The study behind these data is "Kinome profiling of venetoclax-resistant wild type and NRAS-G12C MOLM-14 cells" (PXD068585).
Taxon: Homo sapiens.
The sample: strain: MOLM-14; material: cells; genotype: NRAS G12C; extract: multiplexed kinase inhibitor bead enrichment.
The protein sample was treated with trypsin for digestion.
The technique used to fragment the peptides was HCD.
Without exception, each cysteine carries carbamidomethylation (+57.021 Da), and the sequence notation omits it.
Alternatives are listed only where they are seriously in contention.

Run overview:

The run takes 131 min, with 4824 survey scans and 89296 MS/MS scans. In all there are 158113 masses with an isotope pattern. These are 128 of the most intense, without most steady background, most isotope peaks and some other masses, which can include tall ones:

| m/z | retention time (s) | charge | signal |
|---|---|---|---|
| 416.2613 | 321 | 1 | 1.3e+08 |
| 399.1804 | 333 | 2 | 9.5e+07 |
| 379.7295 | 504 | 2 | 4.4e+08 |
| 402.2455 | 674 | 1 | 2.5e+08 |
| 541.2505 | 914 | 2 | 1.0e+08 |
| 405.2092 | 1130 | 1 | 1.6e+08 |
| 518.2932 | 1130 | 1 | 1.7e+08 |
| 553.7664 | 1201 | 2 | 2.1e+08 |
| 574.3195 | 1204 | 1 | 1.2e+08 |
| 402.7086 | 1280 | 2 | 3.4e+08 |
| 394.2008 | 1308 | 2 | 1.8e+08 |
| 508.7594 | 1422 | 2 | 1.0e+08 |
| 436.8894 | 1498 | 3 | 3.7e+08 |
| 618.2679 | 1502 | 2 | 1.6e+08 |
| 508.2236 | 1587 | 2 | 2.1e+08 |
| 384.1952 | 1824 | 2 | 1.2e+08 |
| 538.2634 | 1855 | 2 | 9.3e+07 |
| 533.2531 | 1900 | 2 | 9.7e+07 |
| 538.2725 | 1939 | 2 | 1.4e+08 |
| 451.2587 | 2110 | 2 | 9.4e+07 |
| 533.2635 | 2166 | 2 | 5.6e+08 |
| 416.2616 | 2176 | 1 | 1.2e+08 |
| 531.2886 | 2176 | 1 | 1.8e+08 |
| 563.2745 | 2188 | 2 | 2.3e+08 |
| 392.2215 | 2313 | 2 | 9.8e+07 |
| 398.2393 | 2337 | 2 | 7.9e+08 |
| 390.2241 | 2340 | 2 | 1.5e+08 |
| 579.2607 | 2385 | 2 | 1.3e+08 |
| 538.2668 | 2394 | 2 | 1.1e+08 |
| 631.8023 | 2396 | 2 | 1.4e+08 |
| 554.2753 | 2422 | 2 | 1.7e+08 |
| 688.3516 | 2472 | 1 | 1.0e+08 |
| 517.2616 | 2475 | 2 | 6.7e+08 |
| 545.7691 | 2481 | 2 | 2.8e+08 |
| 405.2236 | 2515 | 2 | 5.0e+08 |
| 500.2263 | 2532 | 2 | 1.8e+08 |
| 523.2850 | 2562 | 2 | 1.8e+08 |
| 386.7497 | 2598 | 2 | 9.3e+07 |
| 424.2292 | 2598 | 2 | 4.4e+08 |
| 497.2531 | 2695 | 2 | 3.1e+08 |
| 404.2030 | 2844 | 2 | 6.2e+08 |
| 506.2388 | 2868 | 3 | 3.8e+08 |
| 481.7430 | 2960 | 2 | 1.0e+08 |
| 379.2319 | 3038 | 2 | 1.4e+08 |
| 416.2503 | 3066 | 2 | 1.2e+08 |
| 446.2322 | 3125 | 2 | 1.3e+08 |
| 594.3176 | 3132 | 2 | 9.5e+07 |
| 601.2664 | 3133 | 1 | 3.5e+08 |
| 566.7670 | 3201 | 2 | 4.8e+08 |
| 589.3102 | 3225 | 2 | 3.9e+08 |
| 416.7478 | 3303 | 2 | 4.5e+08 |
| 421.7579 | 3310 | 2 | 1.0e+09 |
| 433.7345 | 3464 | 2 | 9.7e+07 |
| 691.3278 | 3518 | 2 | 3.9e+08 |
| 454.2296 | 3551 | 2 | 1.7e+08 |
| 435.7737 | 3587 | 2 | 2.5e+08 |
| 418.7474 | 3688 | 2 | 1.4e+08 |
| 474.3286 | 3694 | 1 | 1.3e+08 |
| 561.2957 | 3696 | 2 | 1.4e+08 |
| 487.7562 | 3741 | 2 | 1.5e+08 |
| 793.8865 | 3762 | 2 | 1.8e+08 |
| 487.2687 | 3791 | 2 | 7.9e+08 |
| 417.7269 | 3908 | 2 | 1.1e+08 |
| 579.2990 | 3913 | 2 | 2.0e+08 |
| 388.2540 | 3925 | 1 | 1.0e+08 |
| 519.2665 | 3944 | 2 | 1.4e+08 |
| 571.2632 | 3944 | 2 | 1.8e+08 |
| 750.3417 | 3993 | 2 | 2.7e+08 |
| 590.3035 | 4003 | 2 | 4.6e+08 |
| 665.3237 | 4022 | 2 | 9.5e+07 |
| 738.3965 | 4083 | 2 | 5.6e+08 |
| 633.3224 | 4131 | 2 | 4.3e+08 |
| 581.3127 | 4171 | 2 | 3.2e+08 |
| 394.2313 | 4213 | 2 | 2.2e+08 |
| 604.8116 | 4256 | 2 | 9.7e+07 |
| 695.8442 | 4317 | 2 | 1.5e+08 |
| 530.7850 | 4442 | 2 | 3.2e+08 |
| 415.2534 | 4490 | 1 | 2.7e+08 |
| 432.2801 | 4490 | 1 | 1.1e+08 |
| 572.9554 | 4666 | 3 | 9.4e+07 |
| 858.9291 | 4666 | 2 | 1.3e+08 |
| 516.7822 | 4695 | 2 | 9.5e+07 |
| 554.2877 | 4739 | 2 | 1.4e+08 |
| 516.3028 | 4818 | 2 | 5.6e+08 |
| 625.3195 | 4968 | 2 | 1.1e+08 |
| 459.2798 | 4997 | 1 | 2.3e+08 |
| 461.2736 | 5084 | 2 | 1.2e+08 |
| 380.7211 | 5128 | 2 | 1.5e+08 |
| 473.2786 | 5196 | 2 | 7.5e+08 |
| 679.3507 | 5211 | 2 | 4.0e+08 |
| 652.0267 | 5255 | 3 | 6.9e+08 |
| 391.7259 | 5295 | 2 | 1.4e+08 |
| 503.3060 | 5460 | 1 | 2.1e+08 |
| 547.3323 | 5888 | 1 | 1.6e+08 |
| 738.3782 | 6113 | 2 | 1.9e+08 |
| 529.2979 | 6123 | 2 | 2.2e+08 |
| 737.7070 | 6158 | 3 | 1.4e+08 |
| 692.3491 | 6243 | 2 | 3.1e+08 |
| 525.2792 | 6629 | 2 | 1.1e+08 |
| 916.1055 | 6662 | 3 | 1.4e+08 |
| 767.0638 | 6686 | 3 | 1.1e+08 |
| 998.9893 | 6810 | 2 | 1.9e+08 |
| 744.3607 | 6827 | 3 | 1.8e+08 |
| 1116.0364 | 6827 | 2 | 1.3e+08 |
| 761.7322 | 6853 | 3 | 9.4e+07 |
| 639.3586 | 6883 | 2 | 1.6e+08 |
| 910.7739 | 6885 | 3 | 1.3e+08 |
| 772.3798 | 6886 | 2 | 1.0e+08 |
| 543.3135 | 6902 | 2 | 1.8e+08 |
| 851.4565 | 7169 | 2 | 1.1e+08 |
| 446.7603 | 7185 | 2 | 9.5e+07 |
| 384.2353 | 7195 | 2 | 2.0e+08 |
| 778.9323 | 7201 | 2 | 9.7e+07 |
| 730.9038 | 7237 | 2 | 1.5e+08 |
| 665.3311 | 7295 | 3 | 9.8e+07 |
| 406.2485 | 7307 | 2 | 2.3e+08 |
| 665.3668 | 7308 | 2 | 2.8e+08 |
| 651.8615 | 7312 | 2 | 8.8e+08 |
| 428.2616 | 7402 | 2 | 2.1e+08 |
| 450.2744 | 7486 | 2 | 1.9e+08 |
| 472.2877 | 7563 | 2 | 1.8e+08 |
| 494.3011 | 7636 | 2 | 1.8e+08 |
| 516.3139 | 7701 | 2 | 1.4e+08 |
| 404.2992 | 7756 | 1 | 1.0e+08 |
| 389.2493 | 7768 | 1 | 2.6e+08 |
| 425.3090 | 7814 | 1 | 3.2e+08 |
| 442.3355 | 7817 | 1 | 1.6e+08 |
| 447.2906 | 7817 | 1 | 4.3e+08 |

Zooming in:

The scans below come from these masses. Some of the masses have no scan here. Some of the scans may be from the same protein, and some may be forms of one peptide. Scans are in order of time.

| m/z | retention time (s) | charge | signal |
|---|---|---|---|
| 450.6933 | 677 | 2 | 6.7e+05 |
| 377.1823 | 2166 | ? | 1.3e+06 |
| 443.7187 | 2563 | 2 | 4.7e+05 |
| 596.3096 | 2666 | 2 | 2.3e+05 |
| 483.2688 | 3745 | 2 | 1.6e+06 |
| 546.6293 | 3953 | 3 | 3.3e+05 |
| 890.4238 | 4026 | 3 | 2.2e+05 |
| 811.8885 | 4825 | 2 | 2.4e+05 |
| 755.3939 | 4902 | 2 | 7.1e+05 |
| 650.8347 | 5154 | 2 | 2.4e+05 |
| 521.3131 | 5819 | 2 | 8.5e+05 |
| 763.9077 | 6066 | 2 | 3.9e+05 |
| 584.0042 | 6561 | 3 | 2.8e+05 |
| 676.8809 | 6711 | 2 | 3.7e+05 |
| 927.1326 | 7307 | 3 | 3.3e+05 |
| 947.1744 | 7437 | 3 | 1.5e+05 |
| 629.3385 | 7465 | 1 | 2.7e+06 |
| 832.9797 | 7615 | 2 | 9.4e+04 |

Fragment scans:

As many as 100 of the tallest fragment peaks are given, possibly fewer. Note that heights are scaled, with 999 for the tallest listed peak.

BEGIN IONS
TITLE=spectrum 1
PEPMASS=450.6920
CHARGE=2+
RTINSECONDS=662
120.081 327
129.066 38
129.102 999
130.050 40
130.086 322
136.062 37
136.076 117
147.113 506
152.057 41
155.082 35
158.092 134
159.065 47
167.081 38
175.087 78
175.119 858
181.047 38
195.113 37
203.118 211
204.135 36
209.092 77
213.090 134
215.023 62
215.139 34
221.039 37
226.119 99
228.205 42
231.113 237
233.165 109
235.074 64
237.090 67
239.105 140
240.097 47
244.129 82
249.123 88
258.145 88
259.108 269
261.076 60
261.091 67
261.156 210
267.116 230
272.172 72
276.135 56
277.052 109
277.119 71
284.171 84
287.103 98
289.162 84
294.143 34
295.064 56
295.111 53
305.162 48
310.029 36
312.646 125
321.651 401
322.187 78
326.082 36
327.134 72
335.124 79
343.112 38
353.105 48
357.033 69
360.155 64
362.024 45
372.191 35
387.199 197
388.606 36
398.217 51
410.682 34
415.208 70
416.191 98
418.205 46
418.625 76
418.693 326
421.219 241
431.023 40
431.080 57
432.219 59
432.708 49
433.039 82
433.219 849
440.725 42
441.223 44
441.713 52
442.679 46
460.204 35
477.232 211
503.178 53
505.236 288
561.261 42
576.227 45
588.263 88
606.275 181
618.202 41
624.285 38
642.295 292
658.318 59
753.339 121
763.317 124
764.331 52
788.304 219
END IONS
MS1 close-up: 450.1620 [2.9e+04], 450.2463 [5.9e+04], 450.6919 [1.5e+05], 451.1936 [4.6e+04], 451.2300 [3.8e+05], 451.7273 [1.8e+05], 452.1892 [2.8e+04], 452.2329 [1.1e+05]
Putative peptide: M(+15.99)FESENK 98%
Protein: tRNA (guanosine(18)-2'-O)-methyltransferase TARBP1 (TARBP1, Q13395)
Peaks accounted for:
120.081 F immonium
129.102 y1-H2O
130.086 y1-NH3
147.113 y1
231.113 b2-CH4SO
244.129 y2-NH3
261.156 y2
267.116 a2
295.111 b2
360.155 b3-CH4SO
372.191 y3-H2O
418.693 p-CH4SO^2
460.204 y4-NH3
477.232 y4
576.227 b5-CH4SO
588.263 y5-H2O
606.275 y5
753.339 y6

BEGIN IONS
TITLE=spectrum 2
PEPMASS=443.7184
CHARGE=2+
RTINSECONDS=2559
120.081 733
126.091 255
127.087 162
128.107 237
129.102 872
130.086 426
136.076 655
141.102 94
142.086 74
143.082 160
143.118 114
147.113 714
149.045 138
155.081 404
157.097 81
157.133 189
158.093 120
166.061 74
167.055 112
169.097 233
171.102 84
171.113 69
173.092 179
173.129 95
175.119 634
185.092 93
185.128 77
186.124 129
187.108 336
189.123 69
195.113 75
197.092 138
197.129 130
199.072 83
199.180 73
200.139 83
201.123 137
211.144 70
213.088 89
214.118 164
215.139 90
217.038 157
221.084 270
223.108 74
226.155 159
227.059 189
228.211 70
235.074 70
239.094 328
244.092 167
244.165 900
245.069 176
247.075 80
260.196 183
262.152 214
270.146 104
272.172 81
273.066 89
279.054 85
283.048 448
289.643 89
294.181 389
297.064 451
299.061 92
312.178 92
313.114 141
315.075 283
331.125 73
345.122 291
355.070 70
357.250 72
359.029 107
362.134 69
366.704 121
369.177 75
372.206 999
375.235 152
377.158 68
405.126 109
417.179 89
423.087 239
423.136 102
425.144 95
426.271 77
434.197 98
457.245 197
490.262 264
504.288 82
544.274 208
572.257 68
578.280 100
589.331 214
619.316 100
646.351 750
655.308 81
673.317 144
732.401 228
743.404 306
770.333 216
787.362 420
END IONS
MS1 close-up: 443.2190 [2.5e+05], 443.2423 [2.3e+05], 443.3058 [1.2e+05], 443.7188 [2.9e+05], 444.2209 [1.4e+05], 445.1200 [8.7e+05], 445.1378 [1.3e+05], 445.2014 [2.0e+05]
Putative peptide: VNESYFK 99%
Protein: tRNA (guanosine(18)-2'-O)-methyltransferase TARBP1 (TARBP1, Q13395)
Peaks accounted for:
120.081 F immonium
129.102 y1-H2O
130.086 y1-NH3
136.076 Y immonium
147.113 y1
186.124 a2
197.092 b2-NH3
214.118 b2
294.181 y2
313.114 int NES-H2O
331.125 int NES
457.245 y3
544.274 y4
655.308 y5-H2O
673.317 y5
770.333 y6-NH3
787.362 y6

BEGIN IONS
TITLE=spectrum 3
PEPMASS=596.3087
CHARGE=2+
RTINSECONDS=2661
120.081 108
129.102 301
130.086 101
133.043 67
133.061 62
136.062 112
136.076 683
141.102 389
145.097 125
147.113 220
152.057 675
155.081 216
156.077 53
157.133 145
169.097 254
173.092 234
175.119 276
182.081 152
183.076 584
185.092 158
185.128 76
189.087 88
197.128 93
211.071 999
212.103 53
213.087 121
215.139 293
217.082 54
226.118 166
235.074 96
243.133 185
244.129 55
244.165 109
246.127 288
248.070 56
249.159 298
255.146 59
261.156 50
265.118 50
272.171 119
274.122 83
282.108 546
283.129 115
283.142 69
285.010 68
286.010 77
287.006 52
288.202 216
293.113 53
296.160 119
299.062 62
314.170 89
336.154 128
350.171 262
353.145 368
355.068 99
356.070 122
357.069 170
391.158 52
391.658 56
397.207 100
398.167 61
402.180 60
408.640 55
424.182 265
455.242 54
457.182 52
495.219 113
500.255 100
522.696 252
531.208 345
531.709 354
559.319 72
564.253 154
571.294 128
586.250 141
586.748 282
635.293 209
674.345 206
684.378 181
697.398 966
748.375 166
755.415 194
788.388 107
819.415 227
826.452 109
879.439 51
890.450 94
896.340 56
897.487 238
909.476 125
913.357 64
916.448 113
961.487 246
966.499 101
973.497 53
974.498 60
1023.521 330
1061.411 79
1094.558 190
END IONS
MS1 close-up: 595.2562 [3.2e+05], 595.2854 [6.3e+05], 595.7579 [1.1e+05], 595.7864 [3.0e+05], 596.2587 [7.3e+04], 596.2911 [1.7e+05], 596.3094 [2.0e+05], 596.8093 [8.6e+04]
Putative peptide: PAGGPDPSLQPR 99%
Protein: tRNA (guanosine(18)-2'-O)-methyltransferase TARBP1 (TARBP1, Q13395)
Peaks accounted for:
141.102 a2
169.097 b2
175.119 y1
226.118 b3
255.146 y2-NH3
272.171 y2
283.142 b4
455.242 y8^2
495.219 b6
697.398 y6
909.476 y8
966.499 y9
1023.521 y10
1094.558 y11

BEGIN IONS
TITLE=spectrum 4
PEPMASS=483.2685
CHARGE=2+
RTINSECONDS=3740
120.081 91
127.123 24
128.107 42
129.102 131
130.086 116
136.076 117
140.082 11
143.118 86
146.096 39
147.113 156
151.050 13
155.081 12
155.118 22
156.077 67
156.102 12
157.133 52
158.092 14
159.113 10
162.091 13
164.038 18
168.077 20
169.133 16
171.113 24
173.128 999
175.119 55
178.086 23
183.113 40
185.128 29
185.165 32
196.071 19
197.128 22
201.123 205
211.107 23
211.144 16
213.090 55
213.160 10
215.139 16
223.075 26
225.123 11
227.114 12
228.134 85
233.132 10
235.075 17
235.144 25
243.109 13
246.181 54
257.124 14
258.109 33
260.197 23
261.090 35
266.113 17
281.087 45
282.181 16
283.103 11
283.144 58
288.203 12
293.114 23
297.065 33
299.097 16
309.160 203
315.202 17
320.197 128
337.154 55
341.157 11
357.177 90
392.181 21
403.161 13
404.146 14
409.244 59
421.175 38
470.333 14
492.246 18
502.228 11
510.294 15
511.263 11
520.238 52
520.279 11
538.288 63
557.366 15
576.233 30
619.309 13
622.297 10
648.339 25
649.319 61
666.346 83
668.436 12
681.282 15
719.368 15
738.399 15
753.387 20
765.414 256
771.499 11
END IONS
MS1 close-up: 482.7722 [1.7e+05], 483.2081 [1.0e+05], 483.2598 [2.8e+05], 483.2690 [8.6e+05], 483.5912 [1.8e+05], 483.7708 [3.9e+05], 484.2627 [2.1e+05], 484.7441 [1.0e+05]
Putative peptide: SIVQEYVK 99%
Protein: tRNA (guanosine(18)-2'-O)-methyltransferase TARBP1 (TARBP1, Q13395)
Peaks accounted for:
129.102 y1-H2O
130.086 y1-NH3
136.076 Y immonium
147.113 y1
173.128 a2
183.113 b2-H2O
185.165 int IV-CO
201.123 b2
213.160 int IV
228.134 int VQ
246.181 y2
258.109 int QE
282.181 b3-H2O
293.114 int EY
357.177 int VQE
392.181 int EYV
403.161 int QEY-H2O
409.244 y3
421.175 int QEY
520.238 int VQEY
520.279 y4-H2O
538.288 y4
648.339 y5-H2O
649.319 y5-NH3
666.346 y5
765.414 y6

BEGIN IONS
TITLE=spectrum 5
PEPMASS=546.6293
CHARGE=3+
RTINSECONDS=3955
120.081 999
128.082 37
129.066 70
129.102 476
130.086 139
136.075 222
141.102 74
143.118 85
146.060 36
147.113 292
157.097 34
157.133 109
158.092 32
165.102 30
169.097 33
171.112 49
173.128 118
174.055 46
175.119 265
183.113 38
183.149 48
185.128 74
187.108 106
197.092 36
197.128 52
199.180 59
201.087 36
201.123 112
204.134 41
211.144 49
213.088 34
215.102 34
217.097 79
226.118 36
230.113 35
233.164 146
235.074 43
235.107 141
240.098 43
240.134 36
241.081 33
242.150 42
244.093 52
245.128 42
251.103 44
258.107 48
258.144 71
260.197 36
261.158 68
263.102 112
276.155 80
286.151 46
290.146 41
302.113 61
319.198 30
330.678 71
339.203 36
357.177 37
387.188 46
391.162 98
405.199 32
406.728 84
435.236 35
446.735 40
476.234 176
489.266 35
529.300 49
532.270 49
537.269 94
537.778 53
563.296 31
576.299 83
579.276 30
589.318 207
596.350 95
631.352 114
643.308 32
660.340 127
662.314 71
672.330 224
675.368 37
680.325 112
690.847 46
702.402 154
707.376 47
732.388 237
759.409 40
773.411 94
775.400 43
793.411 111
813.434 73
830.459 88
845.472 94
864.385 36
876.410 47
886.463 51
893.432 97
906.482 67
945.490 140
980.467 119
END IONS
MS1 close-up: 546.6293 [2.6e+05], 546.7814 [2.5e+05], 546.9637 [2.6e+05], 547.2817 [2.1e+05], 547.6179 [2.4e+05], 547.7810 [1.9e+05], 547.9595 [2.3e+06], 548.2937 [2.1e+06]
Putative peptide: KTEGYTIIGVEQTAK 98%
Protein: tRNA (guanosine(18)-2'-O)-methyltransferase TARBP1 (TARBP1, Q13395)
Peaks accounted for:
129.102 y1-H2O
130.086 y1-NH3
136.075 Y immonium
147.113 y1
201.123 y2-NH3
290.146 b5^2
319.198 y3
357.177 int VEQ
576.299 y5
579.276 b5
660.340 b12^2
662.314 b6-H2O
675.368 y6
680.325 b6
732.388 y7
775.400 b7-H2O
793.411 b7
845.472 y8
Likely co-fragmented peptide: FDQLLAEEK, charge 2, m/z 546.78; its peaks: b2 263.102, y2 276.155, b3 391.162, y3 405.199, y4 476.234, y5 589.318, y6 702.402, y7 830.459, y8 945.490

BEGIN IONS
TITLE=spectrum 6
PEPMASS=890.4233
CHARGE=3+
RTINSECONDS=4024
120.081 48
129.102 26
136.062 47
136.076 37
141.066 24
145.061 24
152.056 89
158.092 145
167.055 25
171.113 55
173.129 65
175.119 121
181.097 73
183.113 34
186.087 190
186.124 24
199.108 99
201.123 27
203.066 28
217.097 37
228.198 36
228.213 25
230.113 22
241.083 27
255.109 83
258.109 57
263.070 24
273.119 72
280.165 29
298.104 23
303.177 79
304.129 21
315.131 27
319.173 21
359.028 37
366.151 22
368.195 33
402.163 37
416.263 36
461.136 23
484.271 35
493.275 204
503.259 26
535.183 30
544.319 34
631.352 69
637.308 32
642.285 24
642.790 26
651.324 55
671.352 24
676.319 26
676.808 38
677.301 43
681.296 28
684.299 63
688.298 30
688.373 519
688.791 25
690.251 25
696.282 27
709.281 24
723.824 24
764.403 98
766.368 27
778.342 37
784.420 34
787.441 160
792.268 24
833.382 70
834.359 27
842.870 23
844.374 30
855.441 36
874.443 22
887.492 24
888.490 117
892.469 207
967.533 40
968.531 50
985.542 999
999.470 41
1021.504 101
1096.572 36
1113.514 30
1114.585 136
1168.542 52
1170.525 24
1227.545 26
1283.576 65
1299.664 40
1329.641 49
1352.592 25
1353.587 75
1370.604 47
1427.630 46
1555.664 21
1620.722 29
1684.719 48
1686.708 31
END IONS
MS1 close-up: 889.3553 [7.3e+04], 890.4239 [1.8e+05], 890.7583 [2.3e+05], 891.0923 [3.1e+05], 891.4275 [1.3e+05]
Putative peptide: NASIQHLQEM(+15.99)DSGQEPTVGSQIQR 99%
Protein: tRNA (guanosine(18)-2'-O)-methyltransferase TARBP1 (TARBP1, Q13395)
Peaks accounted for:
145.061 int SG
158.092 a2
171.113 int PT-CO
173.129 int SI-CO
175.119 y1
181.097 int PT-H2O
183.113 int SI-H2O
186.087 b2
199.108 int PT
201.123 int SI
203.066 int DS
230.113 int QE-CO
255.109 b3-H2O
258.109 int QE
263.070 int M(+15.99)D
273.119 b3
303.177 y2
315.131 int GQE
368.195 b4-H2O
402.163 int SGQE
416.263 y3
484.271 y9-H2O^2
493.275 y9^2
544.319 y4
631.352 y5
642.285 b11^2
642.790 b11^2 isotope
651.324 b6
671.352 y6-NH3
688.373 y6
764.403 b7
778.342 b14^2
787.441 y7
834.359 b15-NH3^2
842.870 b15^2
888.490 y8
892.469 b8
967.533 y9-H2O
985.542 y9
1021.504 b9
1096.572 y10-H2O
1114.585 y10
1168.542 b10
1283.576 b11
1299.664 y12
1352.592 b12-H2O
1370.604 b12
1427.630 b13
1620.722 b15-CH4SO
1684.719 b15

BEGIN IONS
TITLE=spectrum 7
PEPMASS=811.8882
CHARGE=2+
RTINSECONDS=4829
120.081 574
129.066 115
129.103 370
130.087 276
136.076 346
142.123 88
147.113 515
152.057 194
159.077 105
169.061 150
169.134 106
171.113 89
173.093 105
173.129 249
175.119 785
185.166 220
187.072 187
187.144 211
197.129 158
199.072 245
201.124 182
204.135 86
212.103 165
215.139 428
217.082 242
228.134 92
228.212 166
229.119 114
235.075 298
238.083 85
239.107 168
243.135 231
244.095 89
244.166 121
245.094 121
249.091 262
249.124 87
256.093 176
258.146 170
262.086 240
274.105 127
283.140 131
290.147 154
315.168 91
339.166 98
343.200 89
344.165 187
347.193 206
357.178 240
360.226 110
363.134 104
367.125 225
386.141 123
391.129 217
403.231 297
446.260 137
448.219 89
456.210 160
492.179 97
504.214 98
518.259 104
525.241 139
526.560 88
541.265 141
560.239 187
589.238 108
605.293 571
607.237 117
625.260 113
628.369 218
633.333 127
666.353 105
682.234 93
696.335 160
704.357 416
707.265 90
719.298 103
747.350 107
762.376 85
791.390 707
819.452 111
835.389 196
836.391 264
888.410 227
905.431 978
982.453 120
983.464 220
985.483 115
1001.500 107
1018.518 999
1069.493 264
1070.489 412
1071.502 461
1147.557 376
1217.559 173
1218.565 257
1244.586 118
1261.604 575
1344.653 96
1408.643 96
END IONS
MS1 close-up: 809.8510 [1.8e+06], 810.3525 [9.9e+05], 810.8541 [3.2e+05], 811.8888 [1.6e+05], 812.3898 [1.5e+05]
Putative peptide: LTM(+15.99)NELNSVSDLDR 99%
Protein: tRNA (guanosine(18)-2'-O)-methyltransferase TARBP1 (TARBP1, Q13395)
Peaks accounted for:
175.119 y1
187.144 a2
197.129 b2-H2O
215.139 b2
290.147 y2
315.168 int LNS
339.166 int NEL-H2O
344.165 b3-H2O
357.178 int NEL
363.134 int TM(+15.99)N
391.129 int M(+15.99)NE
403.231 y3
492.179 int TM(+15.99)NE
504.214 int M(+15.99)NEL
518.259 y4
541.265 b5-CH4SO
605.293 y5
704.357 y6
791.390 y7
888.410 y8-NH3
905.431 y8
1001.500 y9-NH3
1018.518 y9
1147.557 y10
1244.586 y11-NH3
1261.604 y11
1408.643 y12

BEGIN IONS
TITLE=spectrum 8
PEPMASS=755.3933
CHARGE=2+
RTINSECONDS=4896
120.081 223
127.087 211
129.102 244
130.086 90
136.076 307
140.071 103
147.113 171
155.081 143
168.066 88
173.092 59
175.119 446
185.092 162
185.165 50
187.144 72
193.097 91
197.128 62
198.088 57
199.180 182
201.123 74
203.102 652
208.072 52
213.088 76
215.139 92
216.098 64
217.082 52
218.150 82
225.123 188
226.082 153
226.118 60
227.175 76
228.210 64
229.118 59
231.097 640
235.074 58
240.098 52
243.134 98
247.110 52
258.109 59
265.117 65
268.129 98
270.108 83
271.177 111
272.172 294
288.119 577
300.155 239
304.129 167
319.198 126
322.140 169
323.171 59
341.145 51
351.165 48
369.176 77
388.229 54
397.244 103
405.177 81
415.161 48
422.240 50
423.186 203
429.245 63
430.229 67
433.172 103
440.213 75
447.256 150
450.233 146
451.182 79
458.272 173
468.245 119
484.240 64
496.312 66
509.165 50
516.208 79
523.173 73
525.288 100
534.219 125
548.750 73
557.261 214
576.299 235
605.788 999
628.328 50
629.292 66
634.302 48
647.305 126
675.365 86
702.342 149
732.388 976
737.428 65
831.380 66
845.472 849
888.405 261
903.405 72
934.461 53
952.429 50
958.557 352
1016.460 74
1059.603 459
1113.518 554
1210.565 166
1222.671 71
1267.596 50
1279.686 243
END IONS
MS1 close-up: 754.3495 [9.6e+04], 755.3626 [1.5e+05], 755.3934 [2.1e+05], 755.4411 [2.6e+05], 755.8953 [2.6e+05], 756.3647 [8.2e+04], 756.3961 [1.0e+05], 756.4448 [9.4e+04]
Against scan 5, this peptide measures about 128.09 Da lighter. Shared peaks include that scan's y1, y3, y5, y6, y7 and y8. Moved by the same mass: scan 5's b5 to 451.182 (b4 here).
Putative peptide: TEGYTIIGVEQTAK 99%
Protein: tRNA (guanosine(18)-2'-O)-methyltransferase TARBP1 (TARBP1, Q13395)
Peaks accounted for:
129.102 y1-H2O
130.086 y1-NH3
136.076 Y immonium
147.113 y1
155.081 int TA-H2O
173.092 int TA
187.144 int TI-CO
197.128 int TI-H2O
199.180 int II-CO
201.123 y2-NH3
203.102 a2
213.088 b2-H2O
215.139 int TI
218.150 y2
227.175 int II
229.118 int VE
231.097 b2
240.098 int EQ-H2O
247.110 int YT-H2O
258.109 int EQ
265.117 int YT
270.108 b3-H2O
288.119 b3
304.129 int GYT-H2O
319.198 y3
322.140 int GYT
423.186 a4
429.245 y4-H2O
430.229 y4-NH3
433.172 b4-H2O
447.256 y4
451.182 b4
534.219 b5-H2O
576.299 y5
647.305 b6-H2O
675.365 y6
732.388 y7
845.472 y8
958.557 y9
1059.603 y10
1222.671 y11
1279.686 y12

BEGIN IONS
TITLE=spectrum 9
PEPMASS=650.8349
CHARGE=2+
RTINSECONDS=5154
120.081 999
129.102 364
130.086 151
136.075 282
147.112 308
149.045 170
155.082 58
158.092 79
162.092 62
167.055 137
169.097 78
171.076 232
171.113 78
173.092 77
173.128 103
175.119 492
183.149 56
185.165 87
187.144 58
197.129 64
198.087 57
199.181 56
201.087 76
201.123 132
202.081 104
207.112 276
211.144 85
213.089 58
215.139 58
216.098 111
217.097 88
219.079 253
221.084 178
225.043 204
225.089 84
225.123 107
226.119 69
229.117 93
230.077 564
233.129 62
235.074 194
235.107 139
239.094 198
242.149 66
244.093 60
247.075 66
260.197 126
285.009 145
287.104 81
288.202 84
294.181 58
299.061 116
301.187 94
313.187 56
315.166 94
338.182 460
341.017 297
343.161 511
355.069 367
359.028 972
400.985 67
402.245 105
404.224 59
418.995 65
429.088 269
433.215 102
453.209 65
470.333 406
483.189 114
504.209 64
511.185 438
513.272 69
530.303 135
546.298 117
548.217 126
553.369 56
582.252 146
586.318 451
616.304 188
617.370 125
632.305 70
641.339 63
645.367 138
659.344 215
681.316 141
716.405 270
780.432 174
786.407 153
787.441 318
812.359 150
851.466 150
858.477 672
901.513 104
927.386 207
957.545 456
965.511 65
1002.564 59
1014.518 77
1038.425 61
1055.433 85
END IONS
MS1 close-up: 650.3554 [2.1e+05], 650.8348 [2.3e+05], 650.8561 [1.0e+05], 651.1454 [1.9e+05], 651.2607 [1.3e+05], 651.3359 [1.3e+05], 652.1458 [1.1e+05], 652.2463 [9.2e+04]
Putative peptide: FSTNAYM(+15.99)PLLK 99%
Protein: tRNA (guanosine(18)-2'-O)-methyltransferase TARBP1 (TARBP1, Q13395)
Peaks accounted for:
120.081 F immonium
129.102 y1-H2O
130.086 y1-NH3
136.075 Y immonium
147.112 y1
207.112 a2
217.097 b2-H2O
235.107 b2
260.197 y2
470.333 y4
504.209 b5-NH3
553.369 y5-CH4SO
617.370 y5
780.432 y6
851.466 y7
901.513 y8-CH4SO
965.511 y8
1002.564 y9-CH4SO

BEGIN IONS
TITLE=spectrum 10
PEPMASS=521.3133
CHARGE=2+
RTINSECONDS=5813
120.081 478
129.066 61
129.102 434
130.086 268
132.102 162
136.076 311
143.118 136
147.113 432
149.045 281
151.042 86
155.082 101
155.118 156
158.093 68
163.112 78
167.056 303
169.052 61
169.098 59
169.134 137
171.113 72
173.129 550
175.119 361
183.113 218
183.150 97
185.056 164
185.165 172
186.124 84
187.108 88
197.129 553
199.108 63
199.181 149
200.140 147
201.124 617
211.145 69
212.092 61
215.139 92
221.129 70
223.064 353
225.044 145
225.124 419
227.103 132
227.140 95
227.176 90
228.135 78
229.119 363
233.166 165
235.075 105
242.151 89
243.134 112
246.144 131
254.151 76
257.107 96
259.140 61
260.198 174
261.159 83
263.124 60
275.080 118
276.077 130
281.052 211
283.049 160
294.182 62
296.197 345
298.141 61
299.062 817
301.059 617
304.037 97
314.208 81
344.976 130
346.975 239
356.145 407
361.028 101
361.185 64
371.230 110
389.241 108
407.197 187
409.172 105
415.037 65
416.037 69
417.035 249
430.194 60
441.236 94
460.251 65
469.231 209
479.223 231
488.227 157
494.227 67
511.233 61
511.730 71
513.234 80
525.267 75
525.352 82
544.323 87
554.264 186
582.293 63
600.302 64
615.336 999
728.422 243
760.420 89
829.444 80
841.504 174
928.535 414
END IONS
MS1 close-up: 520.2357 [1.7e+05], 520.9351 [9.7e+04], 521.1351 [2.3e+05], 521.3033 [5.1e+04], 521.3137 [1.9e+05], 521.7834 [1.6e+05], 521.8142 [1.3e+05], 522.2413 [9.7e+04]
Putative peptide: ISLLPEEIK 99%
Protein: tRNA (guanosine(18)-2'-O)-methyltransferase TARBP1 (TARBP1, Q13395)
Peaks accounted for:
129.102 y1-H2O
130.086 y1-NH3
147.113 y1
173.129 a2
183.113 b2-H2O
201.124 b2
260.198 y2
296.197 b3-H2O
314.208 b3
356.145 int PEE
371.230 y3-H2O
389.241 y3
469.231 int LPEE
615.336 y5
728.422 y6
841.504 y7
928.535 y8

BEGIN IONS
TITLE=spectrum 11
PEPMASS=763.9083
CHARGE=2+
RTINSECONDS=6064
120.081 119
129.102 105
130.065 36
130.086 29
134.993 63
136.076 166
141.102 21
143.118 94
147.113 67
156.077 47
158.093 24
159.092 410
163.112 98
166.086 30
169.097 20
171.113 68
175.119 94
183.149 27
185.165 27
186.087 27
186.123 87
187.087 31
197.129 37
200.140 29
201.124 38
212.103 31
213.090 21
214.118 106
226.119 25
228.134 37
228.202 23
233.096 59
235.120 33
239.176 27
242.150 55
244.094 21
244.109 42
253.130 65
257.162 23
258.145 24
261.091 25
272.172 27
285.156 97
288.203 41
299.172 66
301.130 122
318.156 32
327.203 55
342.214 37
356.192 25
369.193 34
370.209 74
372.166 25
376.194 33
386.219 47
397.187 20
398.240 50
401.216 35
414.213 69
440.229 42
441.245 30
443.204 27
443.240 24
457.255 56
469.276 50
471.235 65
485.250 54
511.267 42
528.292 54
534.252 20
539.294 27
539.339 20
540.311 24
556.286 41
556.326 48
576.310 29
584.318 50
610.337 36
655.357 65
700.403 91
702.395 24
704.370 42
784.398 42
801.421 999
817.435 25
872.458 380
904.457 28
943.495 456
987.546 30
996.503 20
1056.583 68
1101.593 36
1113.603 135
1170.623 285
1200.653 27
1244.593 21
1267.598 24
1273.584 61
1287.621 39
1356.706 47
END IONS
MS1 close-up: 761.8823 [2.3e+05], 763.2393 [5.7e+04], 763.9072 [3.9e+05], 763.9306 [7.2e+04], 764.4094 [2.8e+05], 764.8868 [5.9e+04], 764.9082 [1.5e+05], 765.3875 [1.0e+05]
Putative peptide: AVWGGLAAPGASLGSGR 99%
Protein: tRNA (guanosine(18)-2'-O)-methyltransferase TARBP1 (TARBP1, Q13395)
Peaks accounted for:
141.102 int AP-CO
143.118 a2
158.093 y1-NH3
159.092 W immonium
169.097 int AP
171.113 b2
175.119 y1
201.124 int SL
226.119 int APG
228.134 int GGL
242.150 int GLA
244.109 int WG
258.145 int SLG
299.172 int GGLA
301.130 int WGG
376.194 y4
386.219 a4
401.216 y9^2
414.213 b4
443.240 a5
471.235 b5
556.326 a6
576.310 y6
584.318 b6
655.357 b7
704.370 y8
784.398 y9-NH3
801.421 y9
872.458 y10
943.495 y11
1056.583 y12
1113.603 y13
1170.623 y14
1356.706 y15

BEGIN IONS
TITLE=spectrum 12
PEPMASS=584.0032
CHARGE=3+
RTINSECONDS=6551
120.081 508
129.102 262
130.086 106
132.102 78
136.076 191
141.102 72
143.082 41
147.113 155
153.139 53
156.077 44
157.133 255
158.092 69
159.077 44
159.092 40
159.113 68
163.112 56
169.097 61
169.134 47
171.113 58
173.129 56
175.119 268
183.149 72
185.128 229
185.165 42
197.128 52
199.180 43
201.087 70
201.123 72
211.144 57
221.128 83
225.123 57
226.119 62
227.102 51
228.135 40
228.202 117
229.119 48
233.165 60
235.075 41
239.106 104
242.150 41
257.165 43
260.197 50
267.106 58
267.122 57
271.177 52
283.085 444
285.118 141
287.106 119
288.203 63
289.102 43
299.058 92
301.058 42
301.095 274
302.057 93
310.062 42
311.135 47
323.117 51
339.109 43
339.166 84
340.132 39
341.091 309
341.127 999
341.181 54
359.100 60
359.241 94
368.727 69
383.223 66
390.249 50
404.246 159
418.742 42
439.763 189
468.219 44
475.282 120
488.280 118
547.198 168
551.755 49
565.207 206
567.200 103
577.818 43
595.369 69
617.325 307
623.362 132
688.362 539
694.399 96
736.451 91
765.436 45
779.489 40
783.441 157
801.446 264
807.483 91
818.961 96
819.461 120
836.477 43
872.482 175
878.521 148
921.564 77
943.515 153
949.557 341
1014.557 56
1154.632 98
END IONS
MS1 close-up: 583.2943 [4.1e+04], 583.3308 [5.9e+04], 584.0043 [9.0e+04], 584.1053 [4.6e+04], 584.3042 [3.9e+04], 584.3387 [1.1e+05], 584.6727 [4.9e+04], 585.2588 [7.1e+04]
Putative peptide: LAGRPQLAAALAEEALR 99%
Protein: tRNA (guanosine(18)-2'-O)-methyltransferase TARBP1 (TARBP1, Q13395)
Peaks accounted for:
157.133 a2
158.092 y1-NH3
175.119 y1
185.128 b2
242.150 b3
271.177 y2-NH3
288.203 y2
359.241 y3
368.727 b7^2
404.246 b8^2
439.763 b9^2
475.282 b10^2
488.280 y4
595.369 a6
617.325 y5
623.362 b6
688.362 y6
736.451 b7
779.489 a8
783.441 y15^2
801.446 y7
807.483 b8
818.961 y16^2
819.461 y16^2 isotope
872.482 y8
878.521 b9
921.564 a10
943.515 y9
949.557 b10
1014.557 y10

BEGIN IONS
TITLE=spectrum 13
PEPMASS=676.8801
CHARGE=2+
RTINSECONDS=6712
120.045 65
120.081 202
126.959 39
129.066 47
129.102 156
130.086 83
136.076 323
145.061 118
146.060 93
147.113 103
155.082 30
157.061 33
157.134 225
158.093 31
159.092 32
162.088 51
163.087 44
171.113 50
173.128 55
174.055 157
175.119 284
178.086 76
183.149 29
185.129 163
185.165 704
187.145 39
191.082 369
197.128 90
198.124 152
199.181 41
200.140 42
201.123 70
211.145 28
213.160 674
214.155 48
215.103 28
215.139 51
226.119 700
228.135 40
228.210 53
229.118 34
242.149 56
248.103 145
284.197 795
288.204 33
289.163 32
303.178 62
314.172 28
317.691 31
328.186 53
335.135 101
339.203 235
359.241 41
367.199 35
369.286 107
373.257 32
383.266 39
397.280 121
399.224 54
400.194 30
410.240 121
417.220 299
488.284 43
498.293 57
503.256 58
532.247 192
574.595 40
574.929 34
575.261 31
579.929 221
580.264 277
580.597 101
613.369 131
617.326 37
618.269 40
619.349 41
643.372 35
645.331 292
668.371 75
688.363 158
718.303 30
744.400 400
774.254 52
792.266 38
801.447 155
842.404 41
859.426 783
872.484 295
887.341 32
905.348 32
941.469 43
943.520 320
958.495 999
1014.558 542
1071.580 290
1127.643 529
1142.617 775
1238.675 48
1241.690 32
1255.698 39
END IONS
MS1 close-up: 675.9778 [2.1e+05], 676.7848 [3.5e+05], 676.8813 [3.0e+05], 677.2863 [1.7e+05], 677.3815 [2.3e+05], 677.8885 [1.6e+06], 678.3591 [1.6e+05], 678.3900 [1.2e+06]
Compared with scan 12, this peptide measures about 397.24 Da lighter. Shared peaks include that scan's y3, y4, y5, y6, y7, y8, y9 and y10. Shifted by that mass: that scan's b6 to 226.119 (b2 here), b7 to 339.203 (b3 here), b8 to 410.240 (b4 here).
Putative peptide: PQLAAALAEEALR 99%
Protein: tRNA (guanosine(18)-2'-O)-methyltransferase TARBP1 (TARBP1, Q13395)
Peaks accounted for:
158.093 y1-NH3
175.119 y1
198.124 a2
226.119 b2
288.204 y2
314.172 int LAE
339.203 b3
359.241 y3
410.240 b4
488.284 y4
617.326 y5
619.349 y12-H2O^2
668.371 p-NH3^2
688.363 y6
801.447 y7
872.484 y8
943.520 y9
1014.558 y10
1127.643 y11
1238.675 y12-NH3
1255.698 y12

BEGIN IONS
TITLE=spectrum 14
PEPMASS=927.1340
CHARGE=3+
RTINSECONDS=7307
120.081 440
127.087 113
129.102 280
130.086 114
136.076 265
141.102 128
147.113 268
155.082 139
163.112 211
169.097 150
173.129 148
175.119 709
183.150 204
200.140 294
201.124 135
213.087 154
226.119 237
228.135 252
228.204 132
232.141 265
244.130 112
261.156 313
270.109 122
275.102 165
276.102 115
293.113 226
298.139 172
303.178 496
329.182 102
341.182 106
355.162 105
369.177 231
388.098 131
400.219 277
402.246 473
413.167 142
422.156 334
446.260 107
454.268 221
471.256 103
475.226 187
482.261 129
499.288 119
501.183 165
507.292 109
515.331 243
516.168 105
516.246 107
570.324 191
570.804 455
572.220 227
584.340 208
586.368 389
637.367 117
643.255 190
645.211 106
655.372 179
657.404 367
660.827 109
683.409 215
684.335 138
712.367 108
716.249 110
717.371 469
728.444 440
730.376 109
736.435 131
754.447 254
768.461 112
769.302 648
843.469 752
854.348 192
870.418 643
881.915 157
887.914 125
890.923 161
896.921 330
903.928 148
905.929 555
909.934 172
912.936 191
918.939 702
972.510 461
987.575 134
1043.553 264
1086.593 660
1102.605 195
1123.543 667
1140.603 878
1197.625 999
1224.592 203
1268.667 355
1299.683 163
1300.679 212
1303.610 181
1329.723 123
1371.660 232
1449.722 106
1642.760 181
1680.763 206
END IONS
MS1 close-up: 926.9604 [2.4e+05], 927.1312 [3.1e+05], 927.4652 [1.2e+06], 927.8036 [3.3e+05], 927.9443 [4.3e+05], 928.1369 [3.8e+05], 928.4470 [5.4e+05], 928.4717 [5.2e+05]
Putative peptide: VAGTAVALALGGGGDGDEAGPAEDAAALVAGR 99%
Protein: tRNA (guanosine(18)-2'-O)-methyltransferase TARBP1 (TARBP1, Q13395)
Peaks accounted for:
175.119 y1
200.140 a3
226.119 int AGP
228.135 b3
232.141 y2
298.139 int PAE
303.178 y3
329.182 b4
355.162 int EAGP
400.219 b5
402.246 y4
413.167 int PAED
499.288 b6
515.331 y5
570.324 b7
570.804 y12^2
586.368 y6
657.404 y7
683.409 b8
728.444 y8
736.435 b9-H2O
754.447 b9
843.469 y9
972.510 y10
1043.553 y11
1140.603 y12
1197.625 y13
1268.667 y14

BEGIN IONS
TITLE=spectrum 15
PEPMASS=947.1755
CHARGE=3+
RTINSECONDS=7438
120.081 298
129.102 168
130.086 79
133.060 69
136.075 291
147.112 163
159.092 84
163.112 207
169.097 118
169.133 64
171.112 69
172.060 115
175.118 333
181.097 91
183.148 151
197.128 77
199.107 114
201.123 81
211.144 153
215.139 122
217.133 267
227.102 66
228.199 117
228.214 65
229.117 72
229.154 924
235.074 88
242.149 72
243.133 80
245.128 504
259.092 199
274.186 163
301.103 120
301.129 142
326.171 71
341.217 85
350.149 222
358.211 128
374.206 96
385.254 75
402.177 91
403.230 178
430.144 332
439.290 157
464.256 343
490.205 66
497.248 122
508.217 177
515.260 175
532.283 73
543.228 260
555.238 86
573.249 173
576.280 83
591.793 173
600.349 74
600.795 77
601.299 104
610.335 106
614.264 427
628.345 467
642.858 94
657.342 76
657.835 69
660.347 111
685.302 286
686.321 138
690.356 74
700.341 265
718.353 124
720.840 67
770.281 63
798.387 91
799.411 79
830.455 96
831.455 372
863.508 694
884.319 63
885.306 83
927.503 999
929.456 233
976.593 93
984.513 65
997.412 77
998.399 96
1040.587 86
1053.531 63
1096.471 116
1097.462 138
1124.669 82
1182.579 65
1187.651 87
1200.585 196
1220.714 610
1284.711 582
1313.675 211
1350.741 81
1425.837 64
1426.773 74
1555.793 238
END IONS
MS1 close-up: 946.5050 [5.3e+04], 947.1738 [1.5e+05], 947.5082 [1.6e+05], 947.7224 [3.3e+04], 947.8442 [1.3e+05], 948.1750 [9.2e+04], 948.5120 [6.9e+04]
Putative peptide: YHTLIPTTGSEILEPFLPAVQM(+15.99)PIR 99%
Protein: tRNA (guanosine(18)-2'-O)-methyltransferase TARBP1 (TARBP1, Q13395)
Peaks accounted for:
120.081 F immonium
136.075 Y immonium
175.118 y1
301.129 b2
358.211 int PFL
385.254 y3
402.177 b3
464.256 b8^2
497.248 b4-H2O
515.260 b4
532.283 y4
573.249 int PTTGSE
591.793 b11-H2O^2
600.349 a5
600.795 b11^2
601.299 b11^2 isotope
610.335 b5-H2O
628.345 b5
642.858 y11^2
657.342 b12^2
660.347 y5
830.455 y7
863.508 y8-CH4SO
927.503 b8
976.593 y9-CH4SO
984.513 b9
1040.587 y9
1053.531 b10-H2O
1182.579 b11-H2O
1187.651 y10
1200.585 b11
1220.714 y11-CH4SO
1284.711 y11
1313.675 b12
1555.793 b14

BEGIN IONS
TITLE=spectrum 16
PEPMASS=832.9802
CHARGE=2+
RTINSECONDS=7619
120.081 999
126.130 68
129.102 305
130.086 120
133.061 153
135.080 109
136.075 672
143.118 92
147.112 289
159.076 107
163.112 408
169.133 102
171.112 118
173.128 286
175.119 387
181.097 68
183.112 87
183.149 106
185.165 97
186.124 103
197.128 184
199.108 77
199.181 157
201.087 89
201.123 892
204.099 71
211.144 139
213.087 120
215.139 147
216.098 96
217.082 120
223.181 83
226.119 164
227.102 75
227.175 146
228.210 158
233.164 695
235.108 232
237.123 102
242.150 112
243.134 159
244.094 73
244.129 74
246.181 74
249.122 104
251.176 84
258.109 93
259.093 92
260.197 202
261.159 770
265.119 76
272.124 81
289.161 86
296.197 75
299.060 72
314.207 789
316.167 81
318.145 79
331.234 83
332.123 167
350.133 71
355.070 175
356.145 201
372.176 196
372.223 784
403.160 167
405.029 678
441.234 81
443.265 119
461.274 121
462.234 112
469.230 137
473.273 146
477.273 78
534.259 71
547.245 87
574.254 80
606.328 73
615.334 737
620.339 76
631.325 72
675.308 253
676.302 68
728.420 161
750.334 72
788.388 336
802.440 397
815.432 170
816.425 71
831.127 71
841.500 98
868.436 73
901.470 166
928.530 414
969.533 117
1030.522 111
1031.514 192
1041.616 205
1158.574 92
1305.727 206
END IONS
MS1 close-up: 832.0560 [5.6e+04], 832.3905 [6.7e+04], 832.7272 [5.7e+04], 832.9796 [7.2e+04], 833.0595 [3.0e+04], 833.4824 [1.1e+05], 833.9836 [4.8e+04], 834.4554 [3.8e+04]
Compared with scan 10, the neutral mass is about 623.33 Da heavier. The peaks in common include that scan's y1, y2, y5, y6, y7 and y8.
Putative peptide: FLVTYISLLPEEIK 99%
Protein: tRNA (guanosine(18)-2'-O)-methyltransferase TARBP1 (TARBP1, Q13395)
Peaks accounted for:
120.081 F immonium
129.102 y1-H2O
130.086 y1-NH3
136.075 Y immonium
147.112 y1
233.164 a2
260.197 y2
261.159 b2
296.197 int LVT-H2O
314.207 int LVT
356.145 int PEE
372.176 int EEI
443.265 b4-H2O
461.274 b4
469.230 int LPEE
477.273 int LVTY
606.328 b5-H2O
615.334 y5
728.420 y6
841.500 y7
928.530 y8
1041.616 y9
1305.727 y11

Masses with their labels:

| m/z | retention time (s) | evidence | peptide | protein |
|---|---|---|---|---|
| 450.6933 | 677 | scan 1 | M(+15.99)FESENK | TARBP1 |
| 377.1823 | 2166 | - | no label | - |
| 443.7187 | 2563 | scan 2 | VNESYFK | TARBP1 |
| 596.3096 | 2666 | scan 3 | PAGGPDPSLQPR | TARBP1 |
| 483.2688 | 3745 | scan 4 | SIVQEYVK | TARBP1 |
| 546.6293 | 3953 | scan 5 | KTEGYTIIGVEQTAK | TARBP1 |
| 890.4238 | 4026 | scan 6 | NASIQHLQEM(+15.99)DSGQEPTVGSQIQR | TARBP1 |
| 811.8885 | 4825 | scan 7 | LTM(+15.99)NELNSVSDLDR | TARBP1 |
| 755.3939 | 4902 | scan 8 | TEGYTIIGVEQTAK | TARBP1 |
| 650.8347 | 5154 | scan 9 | FSTNAYM(+15.99)PLLK | TARBP1 |
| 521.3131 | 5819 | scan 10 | ISLLPEEIK | TARBP1 |
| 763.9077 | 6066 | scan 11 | AVWGGLAAPGASLGSGR | TARBP1 |
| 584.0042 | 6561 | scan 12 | LAGRPQLAAALAEEALR | TARBP1 |
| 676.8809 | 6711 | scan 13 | PQLAAALAEEALR | TARBP1 |
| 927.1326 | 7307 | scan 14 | VAGTAVALALGGGGDGDEAGPAEDAAALVAGR | TARBP1 |
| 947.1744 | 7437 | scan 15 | YHTLIPTTGSEILEPFLPAVQM(+15.99)PIR | TARBP1 |
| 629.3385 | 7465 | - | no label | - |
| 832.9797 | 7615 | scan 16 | FLVTYISLLPEEIK | TARBP1 |

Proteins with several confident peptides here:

- Scans 1, 2, 3, 4, 5, 6, 7, 8, 9, 10, 11, 12, 13, 14, 15 and 16: 16 peptides of tRNA (guanosine(18)-2'-O)-methyltransferase TARBP1 (TARBP1, Q13395). These scans cover residues 80-91, 110-126, 163-194, 209-225, 383-389, 453-466, 581-587, 608-615, 677-687, 737-750, 785-808, 903-927 and 1534-1548 of its 1621 residues.